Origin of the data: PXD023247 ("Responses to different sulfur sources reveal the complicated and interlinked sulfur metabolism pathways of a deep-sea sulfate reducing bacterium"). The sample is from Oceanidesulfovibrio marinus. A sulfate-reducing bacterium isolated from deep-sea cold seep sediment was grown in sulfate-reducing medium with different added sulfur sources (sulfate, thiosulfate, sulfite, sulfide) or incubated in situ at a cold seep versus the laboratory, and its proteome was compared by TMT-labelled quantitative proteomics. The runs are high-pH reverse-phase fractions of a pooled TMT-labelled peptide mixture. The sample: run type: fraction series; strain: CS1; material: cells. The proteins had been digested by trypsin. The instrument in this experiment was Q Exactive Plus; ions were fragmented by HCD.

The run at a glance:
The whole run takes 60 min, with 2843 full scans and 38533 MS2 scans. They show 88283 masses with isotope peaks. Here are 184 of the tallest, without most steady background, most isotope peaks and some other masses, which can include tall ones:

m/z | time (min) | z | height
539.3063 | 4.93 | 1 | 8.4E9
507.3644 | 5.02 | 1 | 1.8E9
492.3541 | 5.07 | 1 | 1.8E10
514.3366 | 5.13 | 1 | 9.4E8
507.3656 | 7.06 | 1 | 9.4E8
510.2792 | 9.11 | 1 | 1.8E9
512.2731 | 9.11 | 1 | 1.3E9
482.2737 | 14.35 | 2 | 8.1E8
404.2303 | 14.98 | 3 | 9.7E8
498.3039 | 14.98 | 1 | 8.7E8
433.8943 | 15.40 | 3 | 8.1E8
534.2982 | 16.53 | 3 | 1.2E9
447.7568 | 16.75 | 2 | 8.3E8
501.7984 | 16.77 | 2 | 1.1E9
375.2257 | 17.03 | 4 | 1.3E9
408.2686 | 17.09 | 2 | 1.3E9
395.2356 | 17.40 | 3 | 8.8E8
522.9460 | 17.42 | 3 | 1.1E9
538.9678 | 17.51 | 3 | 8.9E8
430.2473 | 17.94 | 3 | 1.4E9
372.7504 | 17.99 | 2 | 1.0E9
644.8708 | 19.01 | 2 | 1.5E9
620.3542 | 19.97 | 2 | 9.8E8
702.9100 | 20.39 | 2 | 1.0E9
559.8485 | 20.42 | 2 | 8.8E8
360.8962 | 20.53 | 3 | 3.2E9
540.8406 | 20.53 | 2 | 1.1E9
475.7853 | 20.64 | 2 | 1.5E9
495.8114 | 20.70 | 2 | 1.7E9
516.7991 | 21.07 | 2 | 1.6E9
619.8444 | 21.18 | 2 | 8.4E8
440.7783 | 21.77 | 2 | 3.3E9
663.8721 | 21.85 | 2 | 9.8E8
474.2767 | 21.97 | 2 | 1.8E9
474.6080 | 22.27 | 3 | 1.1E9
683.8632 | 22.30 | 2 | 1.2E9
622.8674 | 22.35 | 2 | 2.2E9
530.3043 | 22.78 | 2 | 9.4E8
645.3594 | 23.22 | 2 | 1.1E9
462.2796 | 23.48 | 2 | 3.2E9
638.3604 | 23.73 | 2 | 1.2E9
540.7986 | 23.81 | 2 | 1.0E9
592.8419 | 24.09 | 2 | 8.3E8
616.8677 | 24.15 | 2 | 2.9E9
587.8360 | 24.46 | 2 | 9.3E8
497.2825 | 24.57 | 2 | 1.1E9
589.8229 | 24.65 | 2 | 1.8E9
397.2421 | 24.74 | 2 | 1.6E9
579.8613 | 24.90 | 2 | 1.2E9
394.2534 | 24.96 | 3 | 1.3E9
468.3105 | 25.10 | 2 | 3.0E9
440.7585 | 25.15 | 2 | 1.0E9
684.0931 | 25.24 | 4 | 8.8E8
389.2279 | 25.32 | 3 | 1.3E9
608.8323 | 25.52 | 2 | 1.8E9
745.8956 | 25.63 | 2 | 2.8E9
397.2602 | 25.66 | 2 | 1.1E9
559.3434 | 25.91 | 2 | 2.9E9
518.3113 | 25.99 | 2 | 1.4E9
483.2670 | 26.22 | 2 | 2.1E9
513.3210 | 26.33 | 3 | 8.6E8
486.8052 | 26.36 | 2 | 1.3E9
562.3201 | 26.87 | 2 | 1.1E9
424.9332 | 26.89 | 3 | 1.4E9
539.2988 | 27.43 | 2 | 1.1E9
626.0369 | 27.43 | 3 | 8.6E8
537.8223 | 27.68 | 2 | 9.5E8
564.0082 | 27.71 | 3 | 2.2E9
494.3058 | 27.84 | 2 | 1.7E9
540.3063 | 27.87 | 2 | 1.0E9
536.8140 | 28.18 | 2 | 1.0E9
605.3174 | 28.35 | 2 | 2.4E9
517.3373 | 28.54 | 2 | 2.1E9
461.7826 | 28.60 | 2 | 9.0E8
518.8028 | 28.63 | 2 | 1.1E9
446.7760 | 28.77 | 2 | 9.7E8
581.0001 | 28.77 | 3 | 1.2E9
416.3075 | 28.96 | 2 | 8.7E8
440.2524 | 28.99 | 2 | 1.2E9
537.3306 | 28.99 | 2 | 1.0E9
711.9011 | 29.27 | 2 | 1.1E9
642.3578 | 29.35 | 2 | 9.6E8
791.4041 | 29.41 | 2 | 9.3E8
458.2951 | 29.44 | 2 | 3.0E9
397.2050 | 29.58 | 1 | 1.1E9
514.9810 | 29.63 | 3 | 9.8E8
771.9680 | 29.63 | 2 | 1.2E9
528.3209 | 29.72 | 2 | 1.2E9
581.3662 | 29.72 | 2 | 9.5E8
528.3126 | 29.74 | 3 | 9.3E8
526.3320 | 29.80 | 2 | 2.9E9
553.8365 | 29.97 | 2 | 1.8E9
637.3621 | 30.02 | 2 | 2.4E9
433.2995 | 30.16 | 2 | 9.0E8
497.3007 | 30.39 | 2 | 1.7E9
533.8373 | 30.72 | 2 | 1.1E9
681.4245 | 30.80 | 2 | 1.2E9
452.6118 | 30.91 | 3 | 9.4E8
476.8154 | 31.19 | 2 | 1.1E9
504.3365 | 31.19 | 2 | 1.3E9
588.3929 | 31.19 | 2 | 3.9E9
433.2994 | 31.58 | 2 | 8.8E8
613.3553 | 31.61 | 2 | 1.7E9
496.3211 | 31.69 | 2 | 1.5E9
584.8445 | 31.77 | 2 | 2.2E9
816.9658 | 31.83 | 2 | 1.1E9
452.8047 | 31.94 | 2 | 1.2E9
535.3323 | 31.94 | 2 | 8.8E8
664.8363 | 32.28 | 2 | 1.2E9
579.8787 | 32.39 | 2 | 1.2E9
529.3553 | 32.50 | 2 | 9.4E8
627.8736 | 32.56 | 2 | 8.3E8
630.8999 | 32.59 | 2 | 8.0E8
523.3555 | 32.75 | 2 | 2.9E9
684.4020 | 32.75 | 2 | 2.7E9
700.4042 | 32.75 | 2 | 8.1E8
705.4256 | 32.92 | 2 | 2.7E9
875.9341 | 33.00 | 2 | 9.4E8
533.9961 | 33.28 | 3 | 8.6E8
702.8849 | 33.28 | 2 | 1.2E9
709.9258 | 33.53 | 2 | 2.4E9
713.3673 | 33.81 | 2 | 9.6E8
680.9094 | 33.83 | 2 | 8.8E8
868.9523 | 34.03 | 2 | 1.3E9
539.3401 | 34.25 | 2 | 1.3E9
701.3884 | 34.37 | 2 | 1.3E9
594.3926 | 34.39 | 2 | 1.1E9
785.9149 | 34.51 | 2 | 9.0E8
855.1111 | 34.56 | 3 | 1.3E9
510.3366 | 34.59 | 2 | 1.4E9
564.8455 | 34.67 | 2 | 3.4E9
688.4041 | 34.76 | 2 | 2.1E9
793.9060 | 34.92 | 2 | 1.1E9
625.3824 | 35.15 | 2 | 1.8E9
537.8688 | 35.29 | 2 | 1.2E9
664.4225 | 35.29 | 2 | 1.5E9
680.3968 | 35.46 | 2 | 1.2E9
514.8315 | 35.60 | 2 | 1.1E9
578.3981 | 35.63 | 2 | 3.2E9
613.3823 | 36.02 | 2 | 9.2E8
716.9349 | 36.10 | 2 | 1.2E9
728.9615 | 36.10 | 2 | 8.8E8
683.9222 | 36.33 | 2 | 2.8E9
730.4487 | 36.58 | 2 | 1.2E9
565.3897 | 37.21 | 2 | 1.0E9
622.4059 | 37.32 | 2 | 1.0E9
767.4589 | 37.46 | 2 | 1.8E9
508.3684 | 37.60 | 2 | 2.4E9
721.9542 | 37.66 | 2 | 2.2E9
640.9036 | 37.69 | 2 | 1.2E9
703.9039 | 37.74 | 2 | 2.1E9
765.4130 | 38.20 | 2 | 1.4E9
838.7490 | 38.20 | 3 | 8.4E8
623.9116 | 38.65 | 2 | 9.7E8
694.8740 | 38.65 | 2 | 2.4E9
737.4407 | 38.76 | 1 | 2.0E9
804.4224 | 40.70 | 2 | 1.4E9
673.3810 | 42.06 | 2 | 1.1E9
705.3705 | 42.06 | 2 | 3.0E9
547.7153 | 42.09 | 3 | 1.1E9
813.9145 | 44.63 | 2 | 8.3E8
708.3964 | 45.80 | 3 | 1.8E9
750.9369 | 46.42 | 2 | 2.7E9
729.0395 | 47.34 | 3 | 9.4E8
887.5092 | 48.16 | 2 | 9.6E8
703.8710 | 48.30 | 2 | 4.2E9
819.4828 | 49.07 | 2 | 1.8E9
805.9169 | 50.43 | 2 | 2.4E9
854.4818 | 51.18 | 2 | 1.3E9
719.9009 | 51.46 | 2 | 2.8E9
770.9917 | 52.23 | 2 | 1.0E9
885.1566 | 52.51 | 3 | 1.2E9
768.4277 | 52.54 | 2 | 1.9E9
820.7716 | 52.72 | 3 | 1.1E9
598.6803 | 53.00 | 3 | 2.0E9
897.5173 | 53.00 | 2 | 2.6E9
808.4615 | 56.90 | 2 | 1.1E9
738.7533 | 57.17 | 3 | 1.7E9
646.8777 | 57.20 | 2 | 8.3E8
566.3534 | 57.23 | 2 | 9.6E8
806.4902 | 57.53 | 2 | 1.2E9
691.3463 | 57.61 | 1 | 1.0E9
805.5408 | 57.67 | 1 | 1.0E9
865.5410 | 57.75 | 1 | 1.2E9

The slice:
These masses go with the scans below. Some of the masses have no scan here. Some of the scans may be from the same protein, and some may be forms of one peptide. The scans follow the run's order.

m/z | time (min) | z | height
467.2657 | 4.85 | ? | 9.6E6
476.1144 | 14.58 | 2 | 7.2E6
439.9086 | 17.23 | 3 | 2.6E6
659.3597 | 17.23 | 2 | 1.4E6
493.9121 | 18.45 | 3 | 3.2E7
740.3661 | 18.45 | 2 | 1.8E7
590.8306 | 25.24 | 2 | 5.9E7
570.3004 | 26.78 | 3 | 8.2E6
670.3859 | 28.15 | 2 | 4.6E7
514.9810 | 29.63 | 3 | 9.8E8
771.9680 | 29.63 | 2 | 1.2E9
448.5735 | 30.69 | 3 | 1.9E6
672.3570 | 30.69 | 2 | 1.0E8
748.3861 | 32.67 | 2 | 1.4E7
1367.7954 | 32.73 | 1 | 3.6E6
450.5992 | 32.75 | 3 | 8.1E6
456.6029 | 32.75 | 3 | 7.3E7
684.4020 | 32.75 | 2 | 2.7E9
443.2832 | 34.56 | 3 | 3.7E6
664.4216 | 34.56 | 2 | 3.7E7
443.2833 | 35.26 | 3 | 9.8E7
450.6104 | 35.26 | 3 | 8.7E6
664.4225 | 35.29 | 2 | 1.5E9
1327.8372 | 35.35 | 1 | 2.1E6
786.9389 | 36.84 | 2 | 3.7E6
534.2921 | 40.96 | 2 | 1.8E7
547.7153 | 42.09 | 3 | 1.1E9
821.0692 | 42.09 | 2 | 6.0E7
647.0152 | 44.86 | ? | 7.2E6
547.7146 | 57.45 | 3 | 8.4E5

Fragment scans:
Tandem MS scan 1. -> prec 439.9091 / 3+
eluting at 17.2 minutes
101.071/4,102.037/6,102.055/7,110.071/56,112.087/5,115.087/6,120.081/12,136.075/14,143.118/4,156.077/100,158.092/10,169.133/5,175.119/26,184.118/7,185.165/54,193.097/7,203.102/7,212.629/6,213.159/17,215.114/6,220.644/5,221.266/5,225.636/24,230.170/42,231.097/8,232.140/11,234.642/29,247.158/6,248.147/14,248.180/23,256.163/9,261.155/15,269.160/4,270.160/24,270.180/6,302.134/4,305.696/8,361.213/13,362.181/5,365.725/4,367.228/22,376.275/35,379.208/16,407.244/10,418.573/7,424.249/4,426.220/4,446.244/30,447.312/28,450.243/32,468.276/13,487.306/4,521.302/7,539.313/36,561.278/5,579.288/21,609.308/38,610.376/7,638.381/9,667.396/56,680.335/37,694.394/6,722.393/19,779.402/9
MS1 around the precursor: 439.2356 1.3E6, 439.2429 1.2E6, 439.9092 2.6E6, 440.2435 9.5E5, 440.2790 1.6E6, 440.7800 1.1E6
Shortlist:
* [TMT6plex]-HTAVTEAFGR (prob. 0.99)
Explained peaks: 102.06 -> imm E | 110.07 -> imm H | 112.09 -> imm R-NH3 | 120.08 -> imm F | 158.09 -> y1-NH3+ | 175.12 -> y1+ | 184.12 -> b1++ | 203.10 -> int(TE-CO) | 215.11 -> y2-NH3+ | 225.64 -> b2-H2O++ | 230.17 -> cleaved tag | 231.10 -> int(TE) | 232.14 -> y2+ | 234.64 -> b2++ | 261.16 -> b3-H2O++ | 270.16 -> b3++ | 302.13 -> int(TEA) | 361.21 -> b5-H2O++ | 362.18 -> y3-NH3+ | 367.23 -> b1+ | 379.21 -> y3+ | 450.24 -> y4+ | 468.28 -> b2+ | 521.30 -> b3-H2O+ | 539.31 -> b3+ | 561.28 -> y5-H2O+ | 579.29 -> y5+ | 638.38 -> b4+ | 680.34 -> y6+ | 779.40 -> y7+

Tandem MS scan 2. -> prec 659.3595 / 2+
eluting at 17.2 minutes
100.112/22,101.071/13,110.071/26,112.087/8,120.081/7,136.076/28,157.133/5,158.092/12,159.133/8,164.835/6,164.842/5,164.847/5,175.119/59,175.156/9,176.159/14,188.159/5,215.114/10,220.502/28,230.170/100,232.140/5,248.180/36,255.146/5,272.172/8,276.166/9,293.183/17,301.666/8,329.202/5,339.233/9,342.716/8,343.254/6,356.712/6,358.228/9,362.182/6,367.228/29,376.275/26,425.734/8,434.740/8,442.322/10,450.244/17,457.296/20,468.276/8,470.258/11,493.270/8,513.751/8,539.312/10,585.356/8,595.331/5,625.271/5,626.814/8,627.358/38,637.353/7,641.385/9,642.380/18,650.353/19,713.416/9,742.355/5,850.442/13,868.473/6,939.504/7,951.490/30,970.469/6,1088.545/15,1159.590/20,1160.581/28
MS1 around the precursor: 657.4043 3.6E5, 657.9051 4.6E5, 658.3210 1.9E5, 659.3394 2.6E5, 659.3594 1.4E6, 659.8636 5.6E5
Same neutral mass as scan 1, in a different charge state and at about the same time. Recurring here: that scan's b1+, b2+, b3+, y1+, y2+ and y4+.
Shortlist:
* [TMT6plex]-HTAVTEAFGR (prob. 0.99)
Explained peaks: 110.07 -> imm H | 112.09 -> imm R-NH3 | 120.08 -> imm F | 158.09 -> y1-NH3+ | 175.12 -> y1+ | 215.11 -> y2-NH3+ | 230.17 -> cleaved tag | 232.14 -> y2+ | 339.23 -> a1+ | 362.18 -> y3-NH3+ | 367.23 -> b1+ | 425.73 -> b6-H2O++ | 434.74 -> b6++ | 450.24 -> y4+ | 468.28 -> b2+ | 470.26 -> b7++ | 539.31 -> b3+ | 650.35 -> parent-H2O++ | 850.44 -> y8+ | 868.47 -> b6+ | 939.50 -> b7+ | 951.49 -> y9+

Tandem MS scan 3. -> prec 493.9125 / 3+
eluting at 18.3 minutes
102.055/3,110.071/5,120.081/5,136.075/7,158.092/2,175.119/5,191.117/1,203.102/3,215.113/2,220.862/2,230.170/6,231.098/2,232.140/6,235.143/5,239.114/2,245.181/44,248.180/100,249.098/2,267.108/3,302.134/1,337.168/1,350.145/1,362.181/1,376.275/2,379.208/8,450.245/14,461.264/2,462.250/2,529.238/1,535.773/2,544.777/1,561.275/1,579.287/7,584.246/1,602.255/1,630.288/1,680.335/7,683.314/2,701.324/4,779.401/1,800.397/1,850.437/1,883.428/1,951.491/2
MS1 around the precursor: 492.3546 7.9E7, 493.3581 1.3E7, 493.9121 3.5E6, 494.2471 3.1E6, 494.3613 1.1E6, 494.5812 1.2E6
Relative to scan 1, this peptide measures about 162.01 Da heavier. The peaks in common include that scan's y1+, y2+, y3+, y4+, y5+, y6+ and y7+. Moved by the same mass: scan 1's b1+ to 529.24 (b4+ here), b2+ to 630.29 (b5+ here), b3+ to 701.32 (b6+ here), b4+ to 800.40 (b7+ here).
Shortlist:
* VYEHTAVTEAFGR (prob. 0.99)
Explained peaks: 102.06 -> imm E | 110.07 -> imm H | 120.08 -> imm F | 136.08 -> imm Y | 158.09 -> y1-NH3+ | 175.12 -> y1+ | 215.11 -> y2-NH3+ | 232.14 -> y2+ | 235.14 -> a2+ | 302.13 -> int(TEA) | 362.18 -> y3-NH3+ | 379.21 -> y3+ | 450.25 -> y4+ | 529.24 -> b4+ | 535.77 -> y10-H2O++ | 544.78 -> y10++ | 561.28 -> y5-H2O+ | 579.29 -> y5+ | 630.29 -> b5+ | 680.34 -> y6+ | 683.31 -> b6-H2O+ | 701.32 -> b6+ | 779.40 -> y7+ | 800.40 -> b7+ | 850.44 -> y8+ | 883.43 -> b8-H2O+ | 951.49 -> y9+

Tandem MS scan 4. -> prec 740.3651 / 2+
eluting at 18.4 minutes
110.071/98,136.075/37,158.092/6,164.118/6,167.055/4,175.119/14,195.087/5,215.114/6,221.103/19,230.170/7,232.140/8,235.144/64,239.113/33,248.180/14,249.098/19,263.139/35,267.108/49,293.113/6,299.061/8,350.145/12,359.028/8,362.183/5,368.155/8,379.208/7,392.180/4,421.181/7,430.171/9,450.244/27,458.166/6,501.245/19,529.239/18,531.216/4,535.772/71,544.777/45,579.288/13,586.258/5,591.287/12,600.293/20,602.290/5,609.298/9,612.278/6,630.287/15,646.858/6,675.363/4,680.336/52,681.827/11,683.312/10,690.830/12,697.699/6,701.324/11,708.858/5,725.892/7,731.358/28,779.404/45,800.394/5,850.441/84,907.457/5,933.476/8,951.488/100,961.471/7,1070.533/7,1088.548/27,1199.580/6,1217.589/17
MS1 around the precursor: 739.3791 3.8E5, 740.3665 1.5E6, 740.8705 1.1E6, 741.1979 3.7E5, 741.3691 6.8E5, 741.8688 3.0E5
The same neutral mass as scan 3, at another charge and at about the same time. Shared peaks include scan 3's y3+, y4+, y5+, y6+, y7+, y8+, y9+ and y10++.
Shortlist:
* VYEHTAVTEAFGR (prob. 0.99)
Explained peaks: 110.07 -> imm H | 136.08 -> imm Y | 158.09 -> y1-NH3+ | 175.12 -> y1+ | 215.11 -> y2-NH3+ | 221.10 -> int(HT-H2O) | 232.14 -> y2+ | 235.14 -> a2+ | 239.11 -> int(HT) | 249.10 -> int(EH-H2O) | 263.14 -> b2+ | 267.11 -> int(EH) | 293.11 -> int(YE) | 350.15 -> int(EHT-H2O) | 362.18 -> y3-NH3+ | 368.16 -> int(EHT) | 379.21 -> y3+ | 392.18 -> b3+ | 430.17 -> int(YEH) | 450.24 -> y4+ | 501.25 -> a4+ | 529.24 -> b4+ | 531.22 -> int(YEHT) | 535.77 -> y10-H2O++ | 544.78 -> y10++ | 579.29 -> y5+ | 600.29 -> y11-H2O++ | 602.29 -> a5+ | 609.30 -> y11++ | 612.28 -> b5-H2O+ | 630.29 -> b5+ | 680.34 -> y6+ | 681.83 -> y12-H2O++ | 683.31 -> b6-H2O+ | 690.83 -> y12++ | 701.32 -> b6+ | 731.36 -> parent-H2O++ | 779.40 -> y7+ | 800.39 -> b7+ | 850.44 -> y8+ | 933.48 -> y9-H2O+ | 951.49 -> y9+ | 1070.53 -> y10-H2O+ | 1088.55 -> y10+ | 1199.58 -> y11-H2O+ | 1217.59 -> y11+

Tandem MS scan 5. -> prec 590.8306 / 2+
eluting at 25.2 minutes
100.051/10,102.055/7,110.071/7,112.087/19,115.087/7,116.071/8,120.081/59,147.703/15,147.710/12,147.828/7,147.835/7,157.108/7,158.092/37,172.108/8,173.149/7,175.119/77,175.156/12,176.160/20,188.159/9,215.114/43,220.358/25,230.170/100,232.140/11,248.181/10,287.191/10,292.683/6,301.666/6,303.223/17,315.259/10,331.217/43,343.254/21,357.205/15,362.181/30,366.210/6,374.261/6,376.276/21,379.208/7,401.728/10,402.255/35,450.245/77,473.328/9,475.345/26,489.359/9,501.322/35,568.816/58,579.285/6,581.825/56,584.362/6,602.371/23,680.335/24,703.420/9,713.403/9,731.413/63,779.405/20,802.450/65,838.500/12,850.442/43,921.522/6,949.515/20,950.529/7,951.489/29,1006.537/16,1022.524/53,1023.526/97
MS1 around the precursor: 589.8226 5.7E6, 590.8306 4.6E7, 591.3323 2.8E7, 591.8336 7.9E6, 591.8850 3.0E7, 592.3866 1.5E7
Relative to scan 2, this peptide measures about 137.06 Da lighter. The peaks in common include that scan's y1+, y2+, y4+ and y8+. Moved by the same mass: that scan's b2+ to 331.22 (b1+ here), b3+ to 402.26 (b2+ here), b6+ to 731.41 (b5+ here), b7+ to 802.45 (b6+ here).
Shortlist:
* [TMT6plex]-TAVTEAFGR (prob. 0.99)
Explained peaks: 102.06 -> imm E | 112.09 -> imm R-NH3 | 120.08 -> imm F | 157.11 -> y1-H2O+ | 158.09 -> y1-NH3+ | 175.12 -> y1+ | 215.11 -> y2-NH3+ | 230.17 -> cleaved tag | 232.14 -> y2+ | 303.22 -> a1+ | 331.22 -> b1+ | 362.18 -> y3-NH3+ | 374.26 -> a2+ | 379.21 -> y3+ | 402.26 -> b2+ | 450.25 -> y4+ | 473.33 -> a3+ | 501.32 -> b3+ | 579.29 -> y5+ | 581.83 -> parent-H2O++ | 584.36 -> b4-H2O+ | 602.37 -> b4+ | 680.34 -> y6+ | 703.42 -> a5+ | 713.40 -> b5-H2O+ | 731.41 -> b5+ | 779.41 -> y7+ | 802.45 -> b6+ | 850.44 -> y8+ | 921.52 -> a7+ | 949.52 -> b7+ | 1006.54 -> b8+

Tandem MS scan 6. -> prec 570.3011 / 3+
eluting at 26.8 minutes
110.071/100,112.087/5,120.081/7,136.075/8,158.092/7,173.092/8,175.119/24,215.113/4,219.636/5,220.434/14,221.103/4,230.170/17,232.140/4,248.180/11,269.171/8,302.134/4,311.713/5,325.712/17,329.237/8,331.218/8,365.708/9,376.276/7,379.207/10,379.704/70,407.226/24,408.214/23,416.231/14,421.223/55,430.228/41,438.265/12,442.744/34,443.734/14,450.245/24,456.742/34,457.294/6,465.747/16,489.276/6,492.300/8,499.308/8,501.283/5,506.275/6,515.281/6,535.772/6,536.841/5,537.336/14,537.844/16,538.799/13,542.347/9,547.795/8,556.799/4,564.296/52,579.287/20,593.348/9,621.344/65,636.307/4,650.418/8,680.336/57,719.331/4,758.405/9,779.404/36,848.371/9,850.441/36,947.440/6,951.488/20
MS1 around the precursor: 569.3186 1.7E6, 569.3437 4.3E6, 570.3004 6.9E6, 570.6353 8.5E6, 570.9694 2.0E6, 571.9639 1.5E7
Relative to scan 3, the neutral mass is about 229.17 Da heavier. Recurring here: scan 3's y2+, y3+, y4+, y5+, y6+, y7+, y8+ and y9+. Moved by the same mass: scan 3's b4+ to 758.41.
Shortlist:
* [TMT6plex]-VYEHTAVTEAFGR (prob. 0.99)
Explained peaks: 110.07 -> imm H | 112.09 -> imm R-NH3 | 120.08 -> imm F | 136.08 -> imm Y | 158.09 -> y1-NH3+ | 173.09 -> int(TA) | 175.12 -> y1+ | 215.11 -> y2-NH3+ | 230.17 -> cleaved tag | 232.14 -> y2+ | 302.13 -> int(TEA) | 329.24 -> b1+ | 379.21 -> y3+ | 379.70 -> b4++ | 421.22 -> b5-H2O++ | 430.23 -> b5++ | 450.25 -> y4+ | 456.74 -> b6-H2O++ | 465.75 -> b6++ | 492.30 -> b2+ | 506.28 -> b7-H2O++ | 515.28 -> b7++ | 535.77 -> y10-H2O++ | 556.80 -> b8-H2O++ | 564.30 -> parent-H2O+++ | 579.29 -> y5+ | 593.35 -> a3+ | 621.34 -> b3+ | 680.34 -> y6+ | 758.41 -> b4+ | 779.40 -> y7+ | 850.44 -> y8+ | 951.49 -> y9+
Apparently also in the isolation window: [TMT6plex]-AHVLLVEDDSQVR (3+), giving 438.27 -> b2+ | 489.28 -> y4+ | 537.34 -> b3+ | 650.42 -> b4+ | 719.33 -> y6+ | 848.37 -> y7+ | 947.44 -> y8+

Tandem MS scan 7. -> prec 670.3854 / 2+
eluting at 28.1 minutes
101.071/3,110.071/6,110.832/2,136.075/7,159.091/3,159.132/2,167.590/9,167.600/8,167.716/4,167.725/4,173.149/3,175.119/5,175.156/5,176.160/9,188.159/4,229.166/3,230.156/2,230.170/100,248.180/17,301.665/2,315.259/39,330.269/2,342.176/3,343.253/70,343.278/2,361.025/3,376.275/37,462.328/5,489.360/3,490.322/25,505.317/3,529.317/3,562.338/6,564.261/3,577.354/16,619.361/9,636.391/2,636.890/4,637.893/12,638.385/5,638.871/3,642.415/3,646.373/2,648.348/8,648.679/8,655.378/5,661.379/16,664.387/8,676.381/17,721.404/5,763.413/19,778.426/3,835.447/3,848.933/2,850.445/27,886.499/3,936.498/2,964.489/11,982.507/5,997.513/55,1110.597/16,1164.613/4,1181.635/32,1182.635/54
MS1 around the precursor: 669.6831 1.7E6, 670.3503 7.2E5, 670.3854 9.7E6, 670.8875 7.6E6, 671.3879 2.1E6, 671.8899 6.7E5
Shortlist:
* [TMT6plex]-IFSSGGGEK[TMT6plex] (prob. 0.99)
Explained peaks: 230.17 -> cleaved tag | 315.26 -> a1+ | 343.25 -> b1+ | 376.28 -> y1+ | 462.33 -> a2+ | 490.32 -> b2+ | 505.32 -> y2+ | 562.34 -> y3+ | 577.35 -> b3+ | 619.36 -> y4+ | 636.39 -> a4+ | 646.37 -> b4-H2O+ | 661.38 -> parent-H2O++ | 664.39 -> b4+ | 676.38 -> y5+ | 721.40 -> b5+ | 763.41 -> y6+ | 778.43 -> b6+ | 835.45 -> b7+ | 850.45 -> y7+ | 936.50 -> a8+ | 964.49 -> b8+ | 997.51 -> y8+

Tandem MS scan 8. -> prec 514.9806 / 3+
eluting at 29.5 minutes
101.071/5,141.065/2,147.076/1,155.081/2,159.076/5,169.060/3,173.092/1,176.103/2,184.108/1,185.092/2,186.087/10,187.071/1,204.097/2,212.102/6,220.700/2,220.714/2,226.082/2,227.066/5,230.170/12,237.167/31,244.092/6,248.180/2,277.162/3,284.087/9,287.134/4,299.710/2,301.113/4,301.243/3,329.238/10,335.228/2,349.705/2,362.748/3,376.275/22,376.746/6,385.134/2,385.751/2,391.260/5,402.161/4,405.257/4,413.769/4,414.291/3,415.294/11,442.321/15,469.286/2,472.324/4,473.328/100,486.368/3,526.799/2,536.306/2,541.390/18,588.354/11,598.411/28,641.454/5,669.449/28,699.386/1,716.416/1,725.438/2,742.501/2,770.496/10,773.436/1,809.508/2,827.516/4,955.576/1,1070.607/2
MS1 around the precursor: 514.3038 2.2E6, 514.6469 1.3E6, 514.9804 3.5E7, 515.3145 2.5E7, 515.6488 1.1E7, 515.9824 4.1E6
Shortlist:
* [TMT6plex]-VLVGATGQDPK[TMT6plex] (prob. 0.99)
Explained peaks: 101.07 -> imm Q | 141.07 -> int(TG-H2O) | 155.08 -> int(AT-H2O) | 159.08 -> int(TG) | 173.09 -> int(AT) | 186.09 -> int(GQ) | 230.17 -> cleaved tag | 237.17 -> y2++ | 244.09 -> int(QD) | 287.13 -> int(TGQ) | 301.11 -> int(GQD) | 301.24 -> a1+ | 329.24 -> b1+ | 349.71 -> y4-H2O++ | 376.28 -> y1+ | 402.16 -> int(TGQD) | 442.32 -> b2+ | 473.33 -> y2+ | 541.39 -> b3+ | 588.35 -> y3+ | 598.41 -> b4+ | 641.45 -> a5+ | 669.45 -> b5+ | 699.39 -> y4-NH3+ | 716.42 -> y4+ | 742.50 -> a6+ | 770.50 -> b6+ | 773.44 -> y5+ | 809.51 -> b7-H2O+ | 827.52 -> b7+ | 955.58 -> b8+ | 1070.61 -> b9+

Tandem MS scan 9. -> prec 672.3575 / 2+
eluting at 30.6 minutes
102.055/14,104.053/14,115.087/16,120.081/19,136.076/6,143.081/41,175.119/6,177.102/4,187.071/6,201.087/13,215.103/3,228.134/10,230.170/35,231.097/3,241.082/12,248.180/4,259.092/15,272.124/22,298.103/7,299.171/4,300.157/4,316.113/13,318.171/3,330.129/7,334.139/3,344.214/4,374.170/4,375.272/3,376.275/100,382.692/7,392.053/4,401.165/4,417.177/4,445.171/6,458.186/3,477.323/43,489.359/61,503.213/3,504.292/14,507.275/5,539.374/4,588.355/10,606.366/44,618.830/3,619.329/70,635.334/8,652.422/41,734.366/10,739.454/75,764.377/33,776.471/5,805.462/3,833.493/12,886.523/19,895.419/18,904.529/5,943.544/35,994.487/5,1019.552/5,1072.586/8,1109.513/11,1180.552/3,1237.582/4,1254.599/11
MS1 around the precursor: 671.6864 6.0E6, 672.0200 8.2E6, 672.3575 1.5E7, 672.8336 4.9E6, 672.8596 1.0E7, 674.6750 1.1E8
Shortlist:
* AAEEGFSYLK[TMT6plex] (prob. 0.99)
Explained peaks: 102.06 -> imm E | 115.09 -> a2+ | 120.08 -> imm F | 136.08 -> imm Y | 143.08 -> b2+ | 187.07 -> int(EG) | 201.09 -> int(AE) | 230.17 -> cleaved tag | 231.10 -> int(EE-CO) | 241.08 -> int(EE-H2O) | 259.09 -> int(EE) | 272.12 -> b3+ | 298.10 -> int(EEG-H2O) | 316.11 -> int(EEG) | 330.13 -> int(AEE) | 334.14 -> int(EGF) | 376.28 -> y1+ | 401.17 -> b4+ | 458.19 -> b5+ | 489.36 -> y2+ | 652.42 -> y3+ | 739.45 -> y4+ | 886.52 -> y5+ | 943.54 -> y6+ | 1072.59 -> y7+

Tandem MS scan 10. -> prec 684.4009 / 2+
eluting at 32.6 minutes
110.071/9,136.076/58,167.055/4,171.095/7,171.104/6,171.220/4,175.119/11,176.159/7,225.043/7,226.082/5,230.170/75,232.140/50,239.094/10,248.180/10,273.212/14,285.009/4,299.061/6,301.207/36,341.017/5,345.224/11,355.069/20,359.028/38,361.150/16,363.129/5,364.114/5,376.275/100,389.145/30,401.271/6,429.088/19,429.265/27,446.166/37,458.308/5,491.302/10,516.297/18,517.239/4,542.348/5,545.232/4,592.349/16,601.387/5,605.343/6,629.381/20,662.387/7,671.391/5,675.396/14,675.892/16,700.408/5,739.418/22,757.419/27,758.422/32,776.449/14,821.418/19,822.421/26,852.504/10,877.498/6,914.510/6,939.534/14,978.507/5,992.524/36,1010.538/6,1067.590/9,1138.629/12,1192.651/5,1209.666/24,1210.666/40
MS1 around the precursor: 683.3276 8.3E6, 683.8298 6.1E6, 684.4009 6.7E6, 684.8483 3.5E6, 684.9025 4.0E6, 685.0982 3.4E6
Shortlist:
* [TMT6plex]-AQSLFTDK[TMT6plex] (prob. 0.99)
Explained peaks: 230.17 -> cleaved tag | 273.21 -> a1+ | 301.21 -> b1+ | 376.28 -> y1+ | 401.27 -> a2+ | 429.27 -> b2+ | 491.30 -> y2+ | 516.30 -> b3+ | 592.35 -> y3+ | 601.39 -> a4+ | 629.38 -> b4+ | 675.40 -> parent-H2O++ | 675.89 -> parent-NH3++ | 739.42 -> y4+ | 776.45 -> b5+ | 852.50 -> y5+ | 877.50 -> b6+ | 939.53 -> y6+ | 992.52 -> b7+ | 1067.59 -> y7+

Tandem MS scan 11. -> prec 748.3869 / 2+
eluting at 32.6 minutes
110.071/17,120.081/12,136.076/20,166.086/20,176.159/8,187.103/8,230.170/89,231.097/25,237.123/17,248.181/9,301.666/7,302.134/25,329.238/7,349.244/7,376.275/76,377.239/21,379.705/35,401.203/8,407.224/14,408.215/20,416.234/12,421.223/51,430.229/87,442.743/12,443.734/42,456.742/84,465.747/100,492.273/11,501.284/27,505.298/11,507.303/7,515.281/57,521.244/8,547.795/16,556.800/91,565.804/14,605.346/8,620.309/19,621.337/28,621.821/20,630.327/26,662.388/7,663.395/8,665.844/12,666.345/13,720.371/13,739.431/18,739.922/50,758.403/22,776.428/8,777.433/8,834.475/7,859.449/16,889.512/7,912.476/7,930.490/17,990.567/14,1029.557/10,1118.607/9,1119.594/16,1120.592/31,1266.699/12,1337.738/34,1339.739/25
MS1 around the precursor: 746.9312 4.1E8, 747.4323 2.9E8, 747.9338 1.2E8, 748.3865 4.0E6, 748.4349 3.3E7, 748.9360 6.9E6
Relative to scan 6, the neutral mass is about 213.12 Da lighter. The peaks in common include that scan's b1+, b4+, b5++, b6++ and b7++. Moved by the same mass: scan 6's y3+ to 166.09 (y1+ here), y4+ to 237.12 (y2+ here).
Shortlist:
* [TMT6plex]-VYEHTAVTEAF (prob. 0.99)
Explained peaks: 110.07 -> imm H | 120.08 -> imm F | 136.08 -> imm Y | 166.09 -> y1+ | 230.17 -> cleaved tag | 231.10 -> int(TE) | 237.12 -> y2+ | 302.13 -> int(TEA) | 329.24 -> b1+ | 401.20 -> int(AVTE) | 421.22 -> b5-H2O++ | 430.23 -> b5++ | 456.74 -> b6-H2O++ | 465.75 -> b6++ | 515.28 -> b7++ | 556.80 -> b8-H2O++ | 565.80 -> b8++ | 630.33 -> b9++ | 665.84 -> b10++ | 666.35 -> b10++ 13C | 758.40 -> b4+ | 859.45 -> b5+ | 912.48 -> b6-H2O+ | 930.49 -> b6+ | 1029.56 -> b7+

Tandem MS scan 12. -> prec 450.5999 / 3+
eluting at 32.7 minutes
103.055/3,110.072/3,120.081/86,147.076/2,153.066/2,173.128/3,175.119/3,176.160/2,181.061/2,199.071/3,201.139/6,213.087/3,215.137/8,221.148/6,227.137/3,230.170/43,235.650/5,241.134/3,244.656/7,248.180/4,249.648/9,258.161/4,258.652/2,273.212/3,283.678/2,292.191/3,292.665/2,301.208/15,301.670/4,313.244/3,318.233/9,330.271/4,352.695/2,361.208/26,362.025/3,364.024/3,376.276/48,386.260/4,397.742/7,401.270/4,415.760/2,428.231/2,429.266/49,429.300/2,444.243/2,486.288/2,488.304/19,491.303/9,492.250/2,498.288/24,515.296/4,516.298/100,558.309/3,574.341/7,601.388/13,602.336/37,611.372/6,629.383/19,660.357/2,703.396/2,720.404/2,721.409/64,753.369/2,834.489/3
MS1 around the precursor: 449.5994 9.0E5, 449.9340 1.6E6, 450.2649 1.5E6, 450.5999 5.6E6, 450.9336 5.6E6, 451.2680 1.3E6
Relative to scan 10, this peptide measures about 18.01 Da lighter. Shared peaks include scan 10's b1+, b2+, b3+, b4+, y1+ and y2+. Shifted by that mass: that scan's y3+ to 574.34, y4+ to 721.41, y5+ to 834.49.
Shortlist:
* [TMT6plex]-AQSLFT[Dehydrated]DK[TMT6plex] (prob. 0.90)
Explained peaks: 120.08 -> imm F | 181.06 -> int(T[Dehydrated]D-H2O) | 199.07 -> int(T[Dehydrated]D) | 230.17 -> cleaved tag | 273.21 -> a1+ | 301.21 -> b1+ | 352.70 -> y4-NH3++ | 361.21 -> y4++ | 376.28 -> y1+ | 401.27 -> a2+ | 429.27 -> b2+ | 488.30 -> a3+ | 491.30 -> y2+ | 498.29 -> b3-H2O+ | 516.30 -> b3+ | 574.34 -> y3+ | 601.39 -> a4+ | 611.37 -> b4-H2O+ | 629.38 -> b4+ | 703.40 -> y4-H2O+ | 721.41 -> y4+ | 834.49 -> y5+

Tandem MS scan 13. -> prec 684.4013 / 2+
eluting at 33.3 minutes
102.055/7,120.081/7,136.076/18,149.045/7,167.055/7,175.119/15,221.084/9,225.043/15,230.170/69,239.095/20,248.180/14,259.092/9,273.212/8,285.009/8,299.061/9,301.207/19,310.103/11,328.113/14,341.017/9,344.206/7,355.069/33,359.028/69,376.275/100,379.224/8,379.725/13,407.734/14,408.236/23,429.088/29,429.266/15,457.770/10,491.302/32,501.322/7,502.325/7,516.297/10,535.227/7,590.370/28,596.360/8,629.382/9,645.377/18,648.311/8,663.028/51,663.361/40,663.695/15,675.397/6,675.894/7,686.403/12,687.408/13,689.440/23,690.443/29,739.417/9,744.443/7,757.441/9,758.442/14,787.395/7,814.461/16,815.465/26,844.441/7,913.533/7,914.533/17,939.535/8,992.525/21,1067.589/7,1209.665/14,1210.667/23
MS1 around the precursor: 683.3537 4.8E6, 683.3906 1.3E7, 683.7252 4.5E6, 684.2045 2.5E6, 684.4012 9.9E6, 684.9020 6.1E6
The same precursor as scan 10. Shared peaks include that scan's b3+, b4+, b7+, y1+, y2+, y4+, y6+ and y7+.
Shortlist:
* [TMT6plex]-AQSLFTDK[TMT6plex] (prob. 0.99)
Explained peaks: 120.08 -> imm F | 230.17 -> cleaved tag | 273.21 -> a1+ | 301.21 -> b1+ | 376.28 -> y1+ | 429.27 -> b2+ | 491.30 -> y2+ | 516.30 -> b3+ | 629.38 -> b4+ | 675.40 -> parent-H2O++ | 675.89 -> parent-H2O++ 13C | 739.42 -> y4+ | 758.44 -> b5-H2O+ | 939.54 -> y6+ | 992.53 -> b7+ | 1067.59 -> y7+

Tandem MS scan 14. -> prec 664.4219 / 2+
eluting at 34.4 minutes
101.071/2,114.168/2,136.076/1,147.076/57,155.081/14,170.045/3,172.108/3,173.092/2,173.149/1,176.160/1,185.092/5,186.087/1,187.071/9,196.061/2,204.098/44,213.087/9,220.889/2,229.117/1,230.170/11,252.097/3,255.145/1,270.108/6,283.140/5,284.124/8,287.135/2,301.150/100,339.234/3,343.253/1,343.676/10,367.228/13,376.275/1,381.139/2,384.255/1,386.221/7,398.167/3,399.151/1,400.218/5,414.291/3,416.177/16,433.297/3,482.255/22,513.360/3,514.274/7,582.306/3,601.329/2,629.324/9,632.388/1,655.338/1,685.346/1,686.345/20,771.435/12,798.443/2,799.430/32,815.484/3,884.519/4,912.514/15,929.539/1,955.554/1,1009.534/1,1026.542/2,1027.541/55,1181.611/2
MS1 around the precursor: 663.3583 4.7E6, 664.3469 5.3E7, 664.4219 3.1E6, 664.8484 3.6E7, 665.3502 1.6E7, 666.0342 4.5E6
Shortlist:
* [TMT6plex]-IAVPVADGK[TMT6plex] (prob. 0.90)
Explained peaks: 230.17 -> cleaved tag | 343.25 -> b1+ | 376.28 -> y1+ | 414.29 -> b2+ | 433.30 -> y2+ | 513.36 -> b3+ | 815.48 -> y6+
Apparently also in the isolation window: [TMT6plex]-HDFGLIDPGQ (2+), giving 147.08 -> y1+ | 204.10 -> y2+ | 301.15 -> y3+ | 416.18 -> y4+ | 482.26 -> b2+ | 629.32 -> b3+ | 686.35 -> b4+ | 799.43 -> b5+ | 912.51 -> b6+ | 1027.54 -> b7+ | 1181.61 -> b9+

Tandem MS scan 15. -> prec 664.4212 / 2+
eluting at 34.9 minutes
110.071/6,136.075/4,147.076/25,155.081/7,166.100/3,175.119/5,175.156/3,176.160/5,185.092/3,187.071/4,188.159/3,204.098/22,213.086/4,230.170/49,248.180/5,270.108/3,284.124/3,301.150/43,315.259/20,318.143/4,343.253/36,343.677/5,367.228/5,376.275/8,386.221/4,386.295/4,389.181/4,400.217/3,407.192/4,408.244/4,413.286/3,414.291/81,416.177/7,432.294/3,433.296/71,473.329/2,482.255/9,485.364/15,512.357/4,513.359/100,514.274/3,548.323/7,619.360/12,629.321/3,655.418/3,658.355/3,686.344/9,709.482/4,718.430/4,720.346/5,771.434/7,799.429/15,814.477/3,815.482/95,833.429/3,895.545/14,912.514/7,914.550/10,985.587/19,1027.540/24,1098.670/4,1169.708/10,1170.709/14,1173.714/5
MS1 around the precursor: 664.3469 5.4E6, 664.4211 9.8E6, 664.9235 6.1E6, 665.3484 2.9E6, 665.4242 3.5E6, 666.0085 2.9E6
The same precursor as scan 14. The peaks in common include that scan's b1+, b2+, b3+, y1+, y2+ and y6+.
Shortlist:
* [TMT6plex]-IAVPVADGK[TMT6plex] (prob. 0.99)
Explained peaks: 187.07 -> int(AD) | 230.17 -> cleaved tag | 315.26 -> a1+ | 343.25 -> b1+ | 376.28 -> y1+ | 386.30 -> a2+ | 408.24 -> y6++ | 414.29 -> b2+ | 433.30 -> y2+ | 485.36 -> a3+ | 513.36 -> b3+ | 548.32 -> y3+ | 619.36 -> y4+ | 655.42 -> parent-H2O++ | 709.48 -> b5+ | 718.43 -> y5+ | 815.48 -> y6+ | 895.55 -> b7+ | 914.55 -> y7+ | 985.59 -> y8+
Apparently also in the isolation window: [TMT6plex]-HDFGLIDPGQ (2+), giving 147.08 -> y1+ | 204.10 -> y2+ | 301.15 -> y3+ | 416.18 -> y4+ | 482.26 -> b2+ | 629.32 -> b3+ | 686.34 -> b4+ | 799.43 -> b5+ | 912.51 -> b6+ | 1027.54 -> b7+

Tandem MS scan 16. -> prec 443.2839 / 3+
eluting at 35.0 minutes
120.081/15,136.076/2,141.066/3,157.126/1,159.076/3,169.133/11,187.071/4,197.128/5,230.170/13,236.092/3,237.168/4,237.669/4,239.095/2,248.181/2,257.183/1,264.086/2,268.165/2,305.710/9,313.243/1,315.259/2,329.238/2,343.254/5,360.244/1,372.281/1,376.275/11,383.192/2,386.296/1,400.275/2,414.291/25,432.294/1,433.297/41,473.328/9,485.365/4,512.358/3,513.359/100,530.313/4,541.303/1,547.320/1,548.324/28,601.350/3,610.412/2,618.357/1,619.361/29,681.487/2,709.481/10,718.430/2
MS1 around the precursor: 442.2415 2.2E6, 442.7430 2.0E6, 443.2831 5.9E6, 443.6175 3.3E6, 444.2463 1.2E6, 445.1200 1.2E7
Same neutral mass as scan 14, at another charge. Shared peaks include that scan's b1+, b2+, b3+, y1+ and y2+.
Shortlist:
* [TMT6plex]-IAVPVADGK[TMT6plex] (prob. 0.99)
Explained peaks: 159.08 -> int(AD-CO) | 169.13 -> int(VP-CO) | 187.07 -> int(AD) | 197.13 -> int(VP) | 230.17 -> cleaved tag | 268.17 -> int(AVP) | 315.26 -> a1+ | 343.25 -> b1+ | 376.28 -> y1+ | 383.19 -> int(PVAD) | 386.30 -> a2+ | 414.29 -> b2+ | 433.30 -> y2+ | 485.37 -> a3+ | 513.36 -> b3+ | 530.31 -> y3-H2O+ | 548.32 -> y3+ | 601.35 -> y4-H2O+ | 610.41 -> b4+ | 619.36 -> y4+ | 681.49 -> a5+ | 709.48 -> b5+ | 718.43 -> y5+

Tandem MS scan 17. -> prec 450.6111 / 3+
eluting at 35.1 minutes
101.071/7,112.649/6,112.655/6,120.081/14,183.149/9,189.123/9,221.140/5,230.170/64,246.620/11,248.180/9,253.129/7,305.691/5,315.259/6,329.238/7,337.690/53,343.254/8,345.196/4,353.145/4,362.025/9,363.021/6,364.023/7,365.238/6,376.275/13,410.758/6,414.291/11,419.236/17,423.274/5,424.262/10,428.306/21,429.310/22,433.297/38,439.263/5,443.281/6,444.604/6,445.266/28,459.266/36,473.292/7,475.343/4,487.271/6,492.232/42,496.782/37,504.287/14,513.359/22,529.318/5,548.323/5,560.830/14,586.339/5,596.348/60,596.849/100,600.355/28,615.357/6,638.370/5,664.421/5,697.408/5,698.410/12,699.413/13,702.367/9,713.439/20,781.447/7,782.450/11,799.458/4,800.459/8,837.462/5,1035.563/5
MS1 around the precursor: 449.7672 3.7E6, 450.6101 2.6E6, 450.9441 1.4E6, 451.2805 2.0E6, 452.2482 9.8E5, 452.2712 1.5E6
Shortlist:
* [TMT6plex]-IAVPVADGK[TMT6plex] plus a sodium ion in place of a proton (+21.982 Da), site not determined (prob. 0.40)
Explained peaks: 230.17 -> cleaved tag | 315.26 -> a1+ | 343.25 -> b1+ | 376.28 -> y1+ | 414.29 -> b2+ | 419.24 -> y6++ | 433.30 -> y2+ | 444.60 -> parent-H2O+++ | 504.29 -> y8++ | 513.36 -> b3+ | 837.46 -> y6+

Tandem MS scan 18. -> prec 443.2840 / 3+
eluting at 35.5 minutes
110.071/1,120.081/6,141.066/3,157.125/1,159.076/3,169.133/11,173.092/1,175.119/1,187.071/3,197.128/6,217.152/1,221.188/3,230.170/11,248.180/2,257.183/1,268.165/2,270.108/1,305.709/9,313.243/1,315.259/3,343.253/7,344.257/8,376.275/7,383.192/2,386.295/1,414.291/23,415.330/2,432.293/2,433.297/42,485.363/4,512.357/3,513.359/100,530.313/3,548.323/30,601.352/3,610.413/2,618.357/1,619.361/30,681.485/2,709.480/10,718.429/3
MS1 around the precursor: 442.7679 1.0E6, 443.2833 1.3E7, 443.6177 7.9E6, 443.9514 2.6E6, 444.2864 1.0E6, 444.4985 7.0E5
Same precursor as scan 16. Shared peaks include scan 16's b3+, b4+, b5+, y1+, y2+, y3+, y4+ and y5+.
Shortlist:
* [TMT6plex]-IAVPVADGK[TMT6plex] (prob. 0.99)
Explained peaks: 159.08 -> int(AD-CO) | 169.13 -> int(VP-CO) | 187.07 -> int(AD) | 197.13 -> int(VP) | 217.15 -> y2++ | 230.17 -> cleaved tag | 268.17 -> int(AVP) | 315.26 -> a1+ | 343.25 -> b1+ | 376.28 -> y1+ | 383.19 -> int(PVAD) | 386.30 -> a2+ | 414.29 -> b2+ | 433.30 -> y2+ | 485.36 -> a3+ | 513.36 -> b3+ | 530.31 -> y3-H2O+ | 548.32 -> y3+ | 601.35 -> y4-H2O+ | 610.41 -> b4+ | 619.36 -> y4+ | 681.49 -> a5+ | 709.48 -> b5+ | 718.43 -> y5+

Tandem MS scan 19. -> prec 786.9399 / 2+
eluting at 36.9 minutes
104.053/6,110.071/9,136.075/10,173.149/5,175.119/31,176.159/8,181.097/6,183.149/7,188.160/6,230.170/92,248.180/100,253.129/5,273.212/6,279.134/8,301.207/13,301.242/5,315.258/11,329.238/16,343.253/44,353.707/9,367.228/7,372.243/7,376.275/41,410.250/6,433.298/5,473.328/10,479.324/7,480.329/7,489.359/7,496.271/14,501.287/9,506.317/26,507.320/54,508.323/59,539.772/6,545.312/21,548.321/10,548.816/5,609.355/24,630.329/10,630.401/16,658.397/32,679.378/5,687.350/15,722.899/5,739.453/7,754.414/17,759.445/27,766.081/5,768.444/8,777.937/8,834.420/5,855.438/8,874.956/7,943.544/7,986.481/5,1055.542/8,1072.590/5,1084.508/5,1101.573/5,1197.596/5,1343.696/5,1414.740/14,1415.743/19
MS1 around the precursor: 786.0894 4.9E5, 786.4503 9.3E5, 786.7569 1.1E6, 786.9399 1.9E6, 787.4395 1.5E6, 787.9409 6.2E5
Relative to scan 9, this peptide measures about 229.16 Da heavier. The peaks in common include that scan's y1+, y2+, y4+, y6+ and y7+. Shifted by that mass: scan 9's b2+ to 372.24, b3+ to 501.29, b4+ to 630.33, b5+ to 687.35.
Shortlist:
* [TMT6plex]-AAEEGFSYLK[TMT6plex] (prob. 0.99)
Explained peaks: 136.08 -> imm Y | 230.17 -> cleaved tag | 273.21 -> a1+ | 301.21 -> b1+ | 372.24 -> b2+ | 376.28 -> y1+ | 489.36 -> y2+ | 501.29 -> b3+ | 630.33 -> b4+ | 687.35 -> b5+ | 739.45 -> y4+ | 777.94 -> parent-H2O++ | 834.42 -> b6+ | 943.54 -> y6+ | 1072.59 -> y7+ | 1084.51 -> b8+ | 1197.60 -> b9+

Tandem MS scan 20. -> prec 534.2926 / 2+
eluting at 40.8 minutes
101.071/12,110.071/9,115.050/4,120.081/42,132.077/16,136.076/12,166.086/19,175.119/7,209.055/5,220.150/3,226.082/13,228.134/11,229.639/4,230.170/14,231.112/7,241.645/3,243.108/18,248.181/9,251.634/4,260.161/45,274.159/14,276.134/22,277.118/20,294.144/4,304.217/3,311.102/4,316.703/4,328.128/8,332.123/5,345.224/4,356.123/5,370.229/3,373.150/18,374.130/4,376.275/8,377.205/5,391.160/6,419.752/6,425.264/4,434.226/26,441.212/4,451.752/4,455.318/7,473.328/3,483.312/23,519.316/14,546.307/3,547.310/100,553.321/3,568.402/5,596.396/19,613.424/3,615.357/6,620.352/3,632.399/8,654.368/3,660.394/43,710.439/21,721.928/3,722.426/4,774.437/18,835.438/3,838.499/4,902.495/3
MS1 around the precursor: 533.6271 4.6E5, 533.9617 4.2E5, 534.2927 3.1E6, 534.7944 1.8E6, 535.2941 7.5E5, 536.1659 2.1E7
Shortlist:
* [TMT6plex]-M[Oxidation]GLINQF (prob. 0.99)
Explained peaks: 101.07 -> imm Q | 120.08 -> imm F | 166.09 -> y1+ | 228.13 -> int(IN) | 230.17 -> cleaved tag | 243.11 -> int(NQ) | 276.13 -> y2-H2O+ | 277.12 -> y2-NH3+ | 294.14 -> y2+ | 370.23 -> b2-CH4SO+ | 377.21 -> b1+ | 391.16 -> y3-NH3+ | 434.23 -> b2+ | 483.31 -> b3-CH4SO+ | 519.32 -> a3+ | 547.31 -> b3+ | 596.40 -> b4-CH4SO+ | 632.40 -> a4+ | 660.39 -> b4+ | 710.44 -> b5-CH4SO+ | 774.44 -> b5+ | 838.50 -> b6-CH4SO+ | 902.50 -> b6+

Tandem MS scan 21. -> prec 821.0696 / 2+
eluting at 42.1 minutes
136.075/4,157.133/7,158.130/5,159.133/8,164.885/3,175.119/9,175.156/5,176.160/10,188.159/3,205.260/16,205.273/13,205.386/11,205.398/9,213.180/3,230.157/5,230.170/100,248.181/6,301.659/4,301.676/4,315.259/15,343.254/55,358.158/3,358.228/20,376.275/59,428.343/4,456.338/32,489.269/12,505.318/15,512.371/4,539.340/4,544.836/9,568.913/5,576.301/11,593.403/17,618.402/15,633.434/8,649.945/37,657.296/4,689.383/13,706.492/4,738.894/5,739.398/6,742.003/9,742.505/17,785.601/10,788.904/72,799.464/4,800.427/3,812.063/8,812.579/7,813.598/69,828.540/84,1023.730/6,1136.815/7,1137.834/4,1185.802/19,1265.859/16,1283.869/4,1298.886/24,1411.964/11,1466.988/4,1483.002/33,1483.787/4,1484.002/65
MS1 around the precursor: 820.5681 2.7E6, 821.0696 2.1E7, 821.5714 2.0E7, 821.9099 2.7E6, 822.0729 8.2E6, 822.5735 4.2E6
Shortlist:
* [TMT6plex]-IIK[TMT6plex]PILEK[TMT6plex] (prob. 0.99)
Explained peaks: 230.17 -> cleaved tag | 315.26 -> a1+ | 343.25 -> b1+ | 376.28 -> y1+ | 428.34 -> a2+ | 456.34 -> b2+ | 505.32 -> y2+ | 512.37 -> b5++ | 568.91 -> b6++ | 593.40 -> y6++ | 618.40 -> y3+ | 633.43 -> b7++ | 649.95 -> y7++ | 785.60 -> a3+ | 812.06 -> parent-H2O++ | 813.60 -> b3+ | 828.54 -> y5+ | 1023.73 -> b5+ | 1136.82 -> b6+ | 1185.80 -> y6+ | 1265.86 -> b7+ | 1298.89 -> y7+

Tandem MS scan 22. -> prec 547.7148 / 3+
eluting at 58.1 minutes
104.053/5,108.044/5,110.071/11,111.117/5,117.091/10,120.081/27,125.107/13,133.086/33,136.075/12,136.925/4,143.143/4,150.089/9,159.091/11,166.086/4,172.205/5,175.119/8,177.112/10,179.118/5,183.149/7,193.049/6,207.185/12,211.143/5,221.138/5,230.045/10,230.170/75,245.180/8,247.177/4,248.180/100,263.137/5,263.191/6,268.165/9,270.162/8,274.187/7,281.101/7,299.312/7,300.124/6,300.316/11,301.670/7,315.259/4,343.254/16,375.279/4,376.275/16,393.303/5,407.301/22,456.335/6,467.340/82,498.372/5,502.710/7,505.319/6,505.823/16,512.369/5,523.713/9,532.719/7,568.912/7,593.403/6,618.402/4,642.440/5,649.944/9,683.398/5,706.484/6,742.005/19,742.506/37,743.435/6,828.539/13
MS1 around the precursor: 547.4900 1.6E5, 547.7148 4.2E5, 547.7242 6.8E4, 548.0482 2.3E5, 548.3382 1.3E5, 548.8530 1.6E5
The same neutral mass as scan 21, at another charge, but 16 min later. The peaks in common include scan 21's b5++, b6++, y1+, y2+, y3+, y5+, y6++ and y7++.
Shortlist:
* [TMT6plex]-IIK[TMT6plex]PILEK[TMT6plex] (prob. 0.90)
Explained peaks: 230.17 -> cleaved tag | 315.26 -> a1+ | 343.25 -> b1+ | 376.28 -> y1+ | 407.30 -> b3++ | 456.34 -> b2+ | 505.32 -> y2+ | 512.37 -> b5++ | 568.91 -> b6++ | 593.40 -> y6++ | 618.40 -> y3+ | 649.94 -> y7++ | 828.54 -> y5+

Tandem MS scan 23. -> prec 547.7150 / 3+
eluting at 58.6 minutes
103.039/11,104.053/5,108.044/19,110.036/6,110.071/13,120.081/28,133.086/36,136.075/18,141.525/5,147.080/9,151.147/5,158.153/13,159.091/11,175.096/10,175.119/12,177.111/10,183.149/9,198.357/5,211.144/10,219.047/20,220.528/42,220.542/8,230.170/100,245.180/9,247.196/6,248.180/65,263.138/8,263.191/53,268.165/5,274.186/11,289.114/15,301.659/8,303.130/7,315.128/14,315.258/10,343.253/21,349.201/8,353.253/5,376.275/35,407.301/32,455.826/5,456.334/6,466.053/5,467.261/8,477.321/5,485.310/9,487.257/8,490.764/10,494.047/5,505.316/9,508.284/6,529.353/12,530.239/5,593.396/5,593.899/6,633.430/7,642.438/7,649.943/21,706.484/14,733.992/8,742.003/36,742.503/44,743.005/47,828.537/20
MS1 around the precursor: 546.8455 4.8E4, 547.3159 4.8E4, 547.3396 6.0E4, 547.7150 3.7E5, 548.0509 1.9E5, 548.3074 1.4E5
Same precursor as scan 22. Recurring here: that scan's b1+, b2+, b3++, y1+, y2+, y5+, y6++ and y7++.
Shortlist:
* [TMT6plex]-IIK[TMT6plex]PILEK[TMT6plex] (prob. 0.99)
Explained peaks: 230.17 -> cleaved tag | 315.26 -> a1+ | 343.25 -> b1+ | 376.28 -> y1+ | 407.30 -> b3++ | 455.83 -> b4++ | 456.33 -> b2+ | 505.32 -> y2+ | 593.40 -> y6++ | 593.90 -> y6++ 13C | 633.43 -> b7++ | 649.94 -> y7++ | 828.54 -> y5+

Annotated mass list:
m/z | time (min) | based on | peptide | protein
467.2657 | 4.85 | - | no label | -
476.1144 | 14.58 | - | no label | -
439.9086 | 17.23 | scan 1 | [TMT6plex]-HTAVTEAFGR | Iron-sulfur cluster carrier protein (A0A6P1ZEL3)
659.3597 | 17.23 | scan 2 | [TMT6plex]-HTAVTEAFGR | Iron-sulfur cluster carrier protein (A0A6P1ZEL3)
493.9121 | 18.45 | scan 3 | VYEHTAVTEAFGR | Iron-sulfur cluster carrier protein (A0A6P1ZEL3)
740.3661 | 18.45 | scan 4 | VYEHTAVTEAFGR | Iron-sulfur cluster carrier protein (A0A6P1ZEL3)
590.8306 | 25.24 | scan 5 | [TMT6plex]-TAVTEAFGR | Iron-sulfur cluster carrier protein (A0A6P1ZEL3)
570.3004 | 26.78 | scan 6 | [TMT6plex]-VYEHTAVTEAFGR | Iron-sulfur cluster carrier protein (A0A6P1ZEL3)
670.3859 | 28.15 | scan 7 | [TMT6plex]-IFSSGGGEK[TMT6plex] | Iron-sulfur cluster carrier protein (A0A6P1ZEL3)
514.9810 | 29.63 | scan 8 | [TMT6plex]-VLVGATGQDPK[TMT6plex] | Iron-sulfur cluster carrier protein (A0A6P1ZEL3)
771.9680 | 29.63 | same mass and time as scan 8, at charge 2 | [TMT6plex]-VLVGATGQDPK[TMT6plex] | Iron-sulfur cluster carrier protein (A0A6P1ZEL3)
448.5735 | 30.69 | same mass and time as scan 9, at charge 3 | AAEEGFSYLK[TMT6plex] | Iron-sulfur cluster carrier protein (A0A6P1ZEL3)
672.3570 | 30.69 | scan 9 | AAEEGFSYLK[TMT6plex] | Iron-sulfur cluster carrier protein (A0A6P1ZEL3)
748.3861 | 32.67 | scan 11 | [TMT6plex]-VYEHTAVTEAF | Iron-sulfur cluster carrier protein (A0A6P1ZEL3)
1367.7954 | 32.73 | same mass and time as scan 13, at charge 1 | [TMT6plex]-AQSLFTDK[TMT6plex] | Iron-sulfur cluster carrier protein (A0A6P1ZEL3)
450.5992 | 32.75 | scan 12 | [TMT6plex]-AQSLFT[Dehydrated]DK[TMT6plex] | Iron-sulfur cluster carrier protein (A0A6P1ZEL3)
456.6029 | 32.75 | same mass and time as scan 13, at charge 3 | [TMT6plex]-AQSLFTDK[TMT6plex] | Iron-sulfur cluster carrier protein (A0A6P1ZEL3)
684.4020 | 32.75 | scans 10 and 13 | [TMT6plex]-AQSLFTDK[TMT6plex] | Iron-sulfur cluster carrier protein (A0A6P1ZEL3)
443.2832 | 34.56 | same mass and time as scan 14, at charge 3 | [TMT6plex]-IAVPVADGK[TMT6plex] | Iron-sulfur cluster carrier protein (A0A6P1ZEL3)
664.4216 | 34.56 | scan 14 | [TMT6plex]-IAVPVADGK[TMT6plex] | Iron-sulfur cluster carrier protein (A0A6P1ZEL3)
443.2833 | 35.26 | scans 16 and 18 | [TMT6plex]-IAVPVADGK[TMT6plex] | Iron-sulfur cluster carrier protein (A0A6P1ZEL3)
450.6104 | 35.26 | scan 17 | [TMT6plex]-IAVPVADGK[TMT6plex] plus a sodium ion in place of a proton (+21.982 Da), site not determined (only a guess) | Iron-sulfur cluster carrier protein (A0A6P1ZEL3), if the peptide is right
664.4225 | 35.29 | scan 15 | [TMT6plex]-IAVPVADGK[TMT6plex] | Iron-sulfur cluster carrier protein (A0A6P1ZEL3)
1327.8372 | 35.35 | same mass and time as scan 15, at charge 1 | [TMT6plex]-IAVPVADGK[TMT6plex] | Iron-sulfur cluster carrier protein (A0A6P1ZEL3)
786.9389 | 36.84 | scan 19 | [TMT6plex]-AAEEGFSYLK[TMT6plex] | Iron-sulfur cluster carrier protein (A0A6P1ZEL3)
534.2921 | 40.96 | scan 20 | [TMT6plex]-M[Oxidation]GLINQF | Iron-sulfur cluster carrier protein (A0A6P1ZEL3)
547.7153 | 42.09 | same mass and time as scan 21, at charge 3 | [TMT6plex]-IIK[TMT6plex]PILEK[TMT6plex] | Iron-sulfur cluster carrier protein (A0A6P1ZEL3)
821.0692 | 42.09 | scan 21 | [TMT6plex]-IIK[TMT6plex]PILEK[TMT6plex] | Iron-sulfur cluster carrier protein (A0A6P1ZEL3)
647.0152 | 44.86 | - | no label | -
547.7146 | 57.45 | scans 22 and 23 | [TMT6plex]-IIK[TMT6plex]PILEK[TMT6plex] | Iron-sulfur cluster carrier protein (A0A6P1ZEL3)

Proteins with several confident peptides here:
- Scans 1, 2, 3, 4, 5, 6, 7, 8, 9, 10, 11, 12, 13, 14, 15, 16, 18, 19, 20, 21, 22 and 23: 11 peptides of Iron-sulfur cluster carrier protein (DQK91_17290, A0A6P1ZEL3). These scans cover residues 132-138, 224-232, 254-284, 303-311, 371-378 and 382-392 of its 412 residues. Scan 17 may belong here too.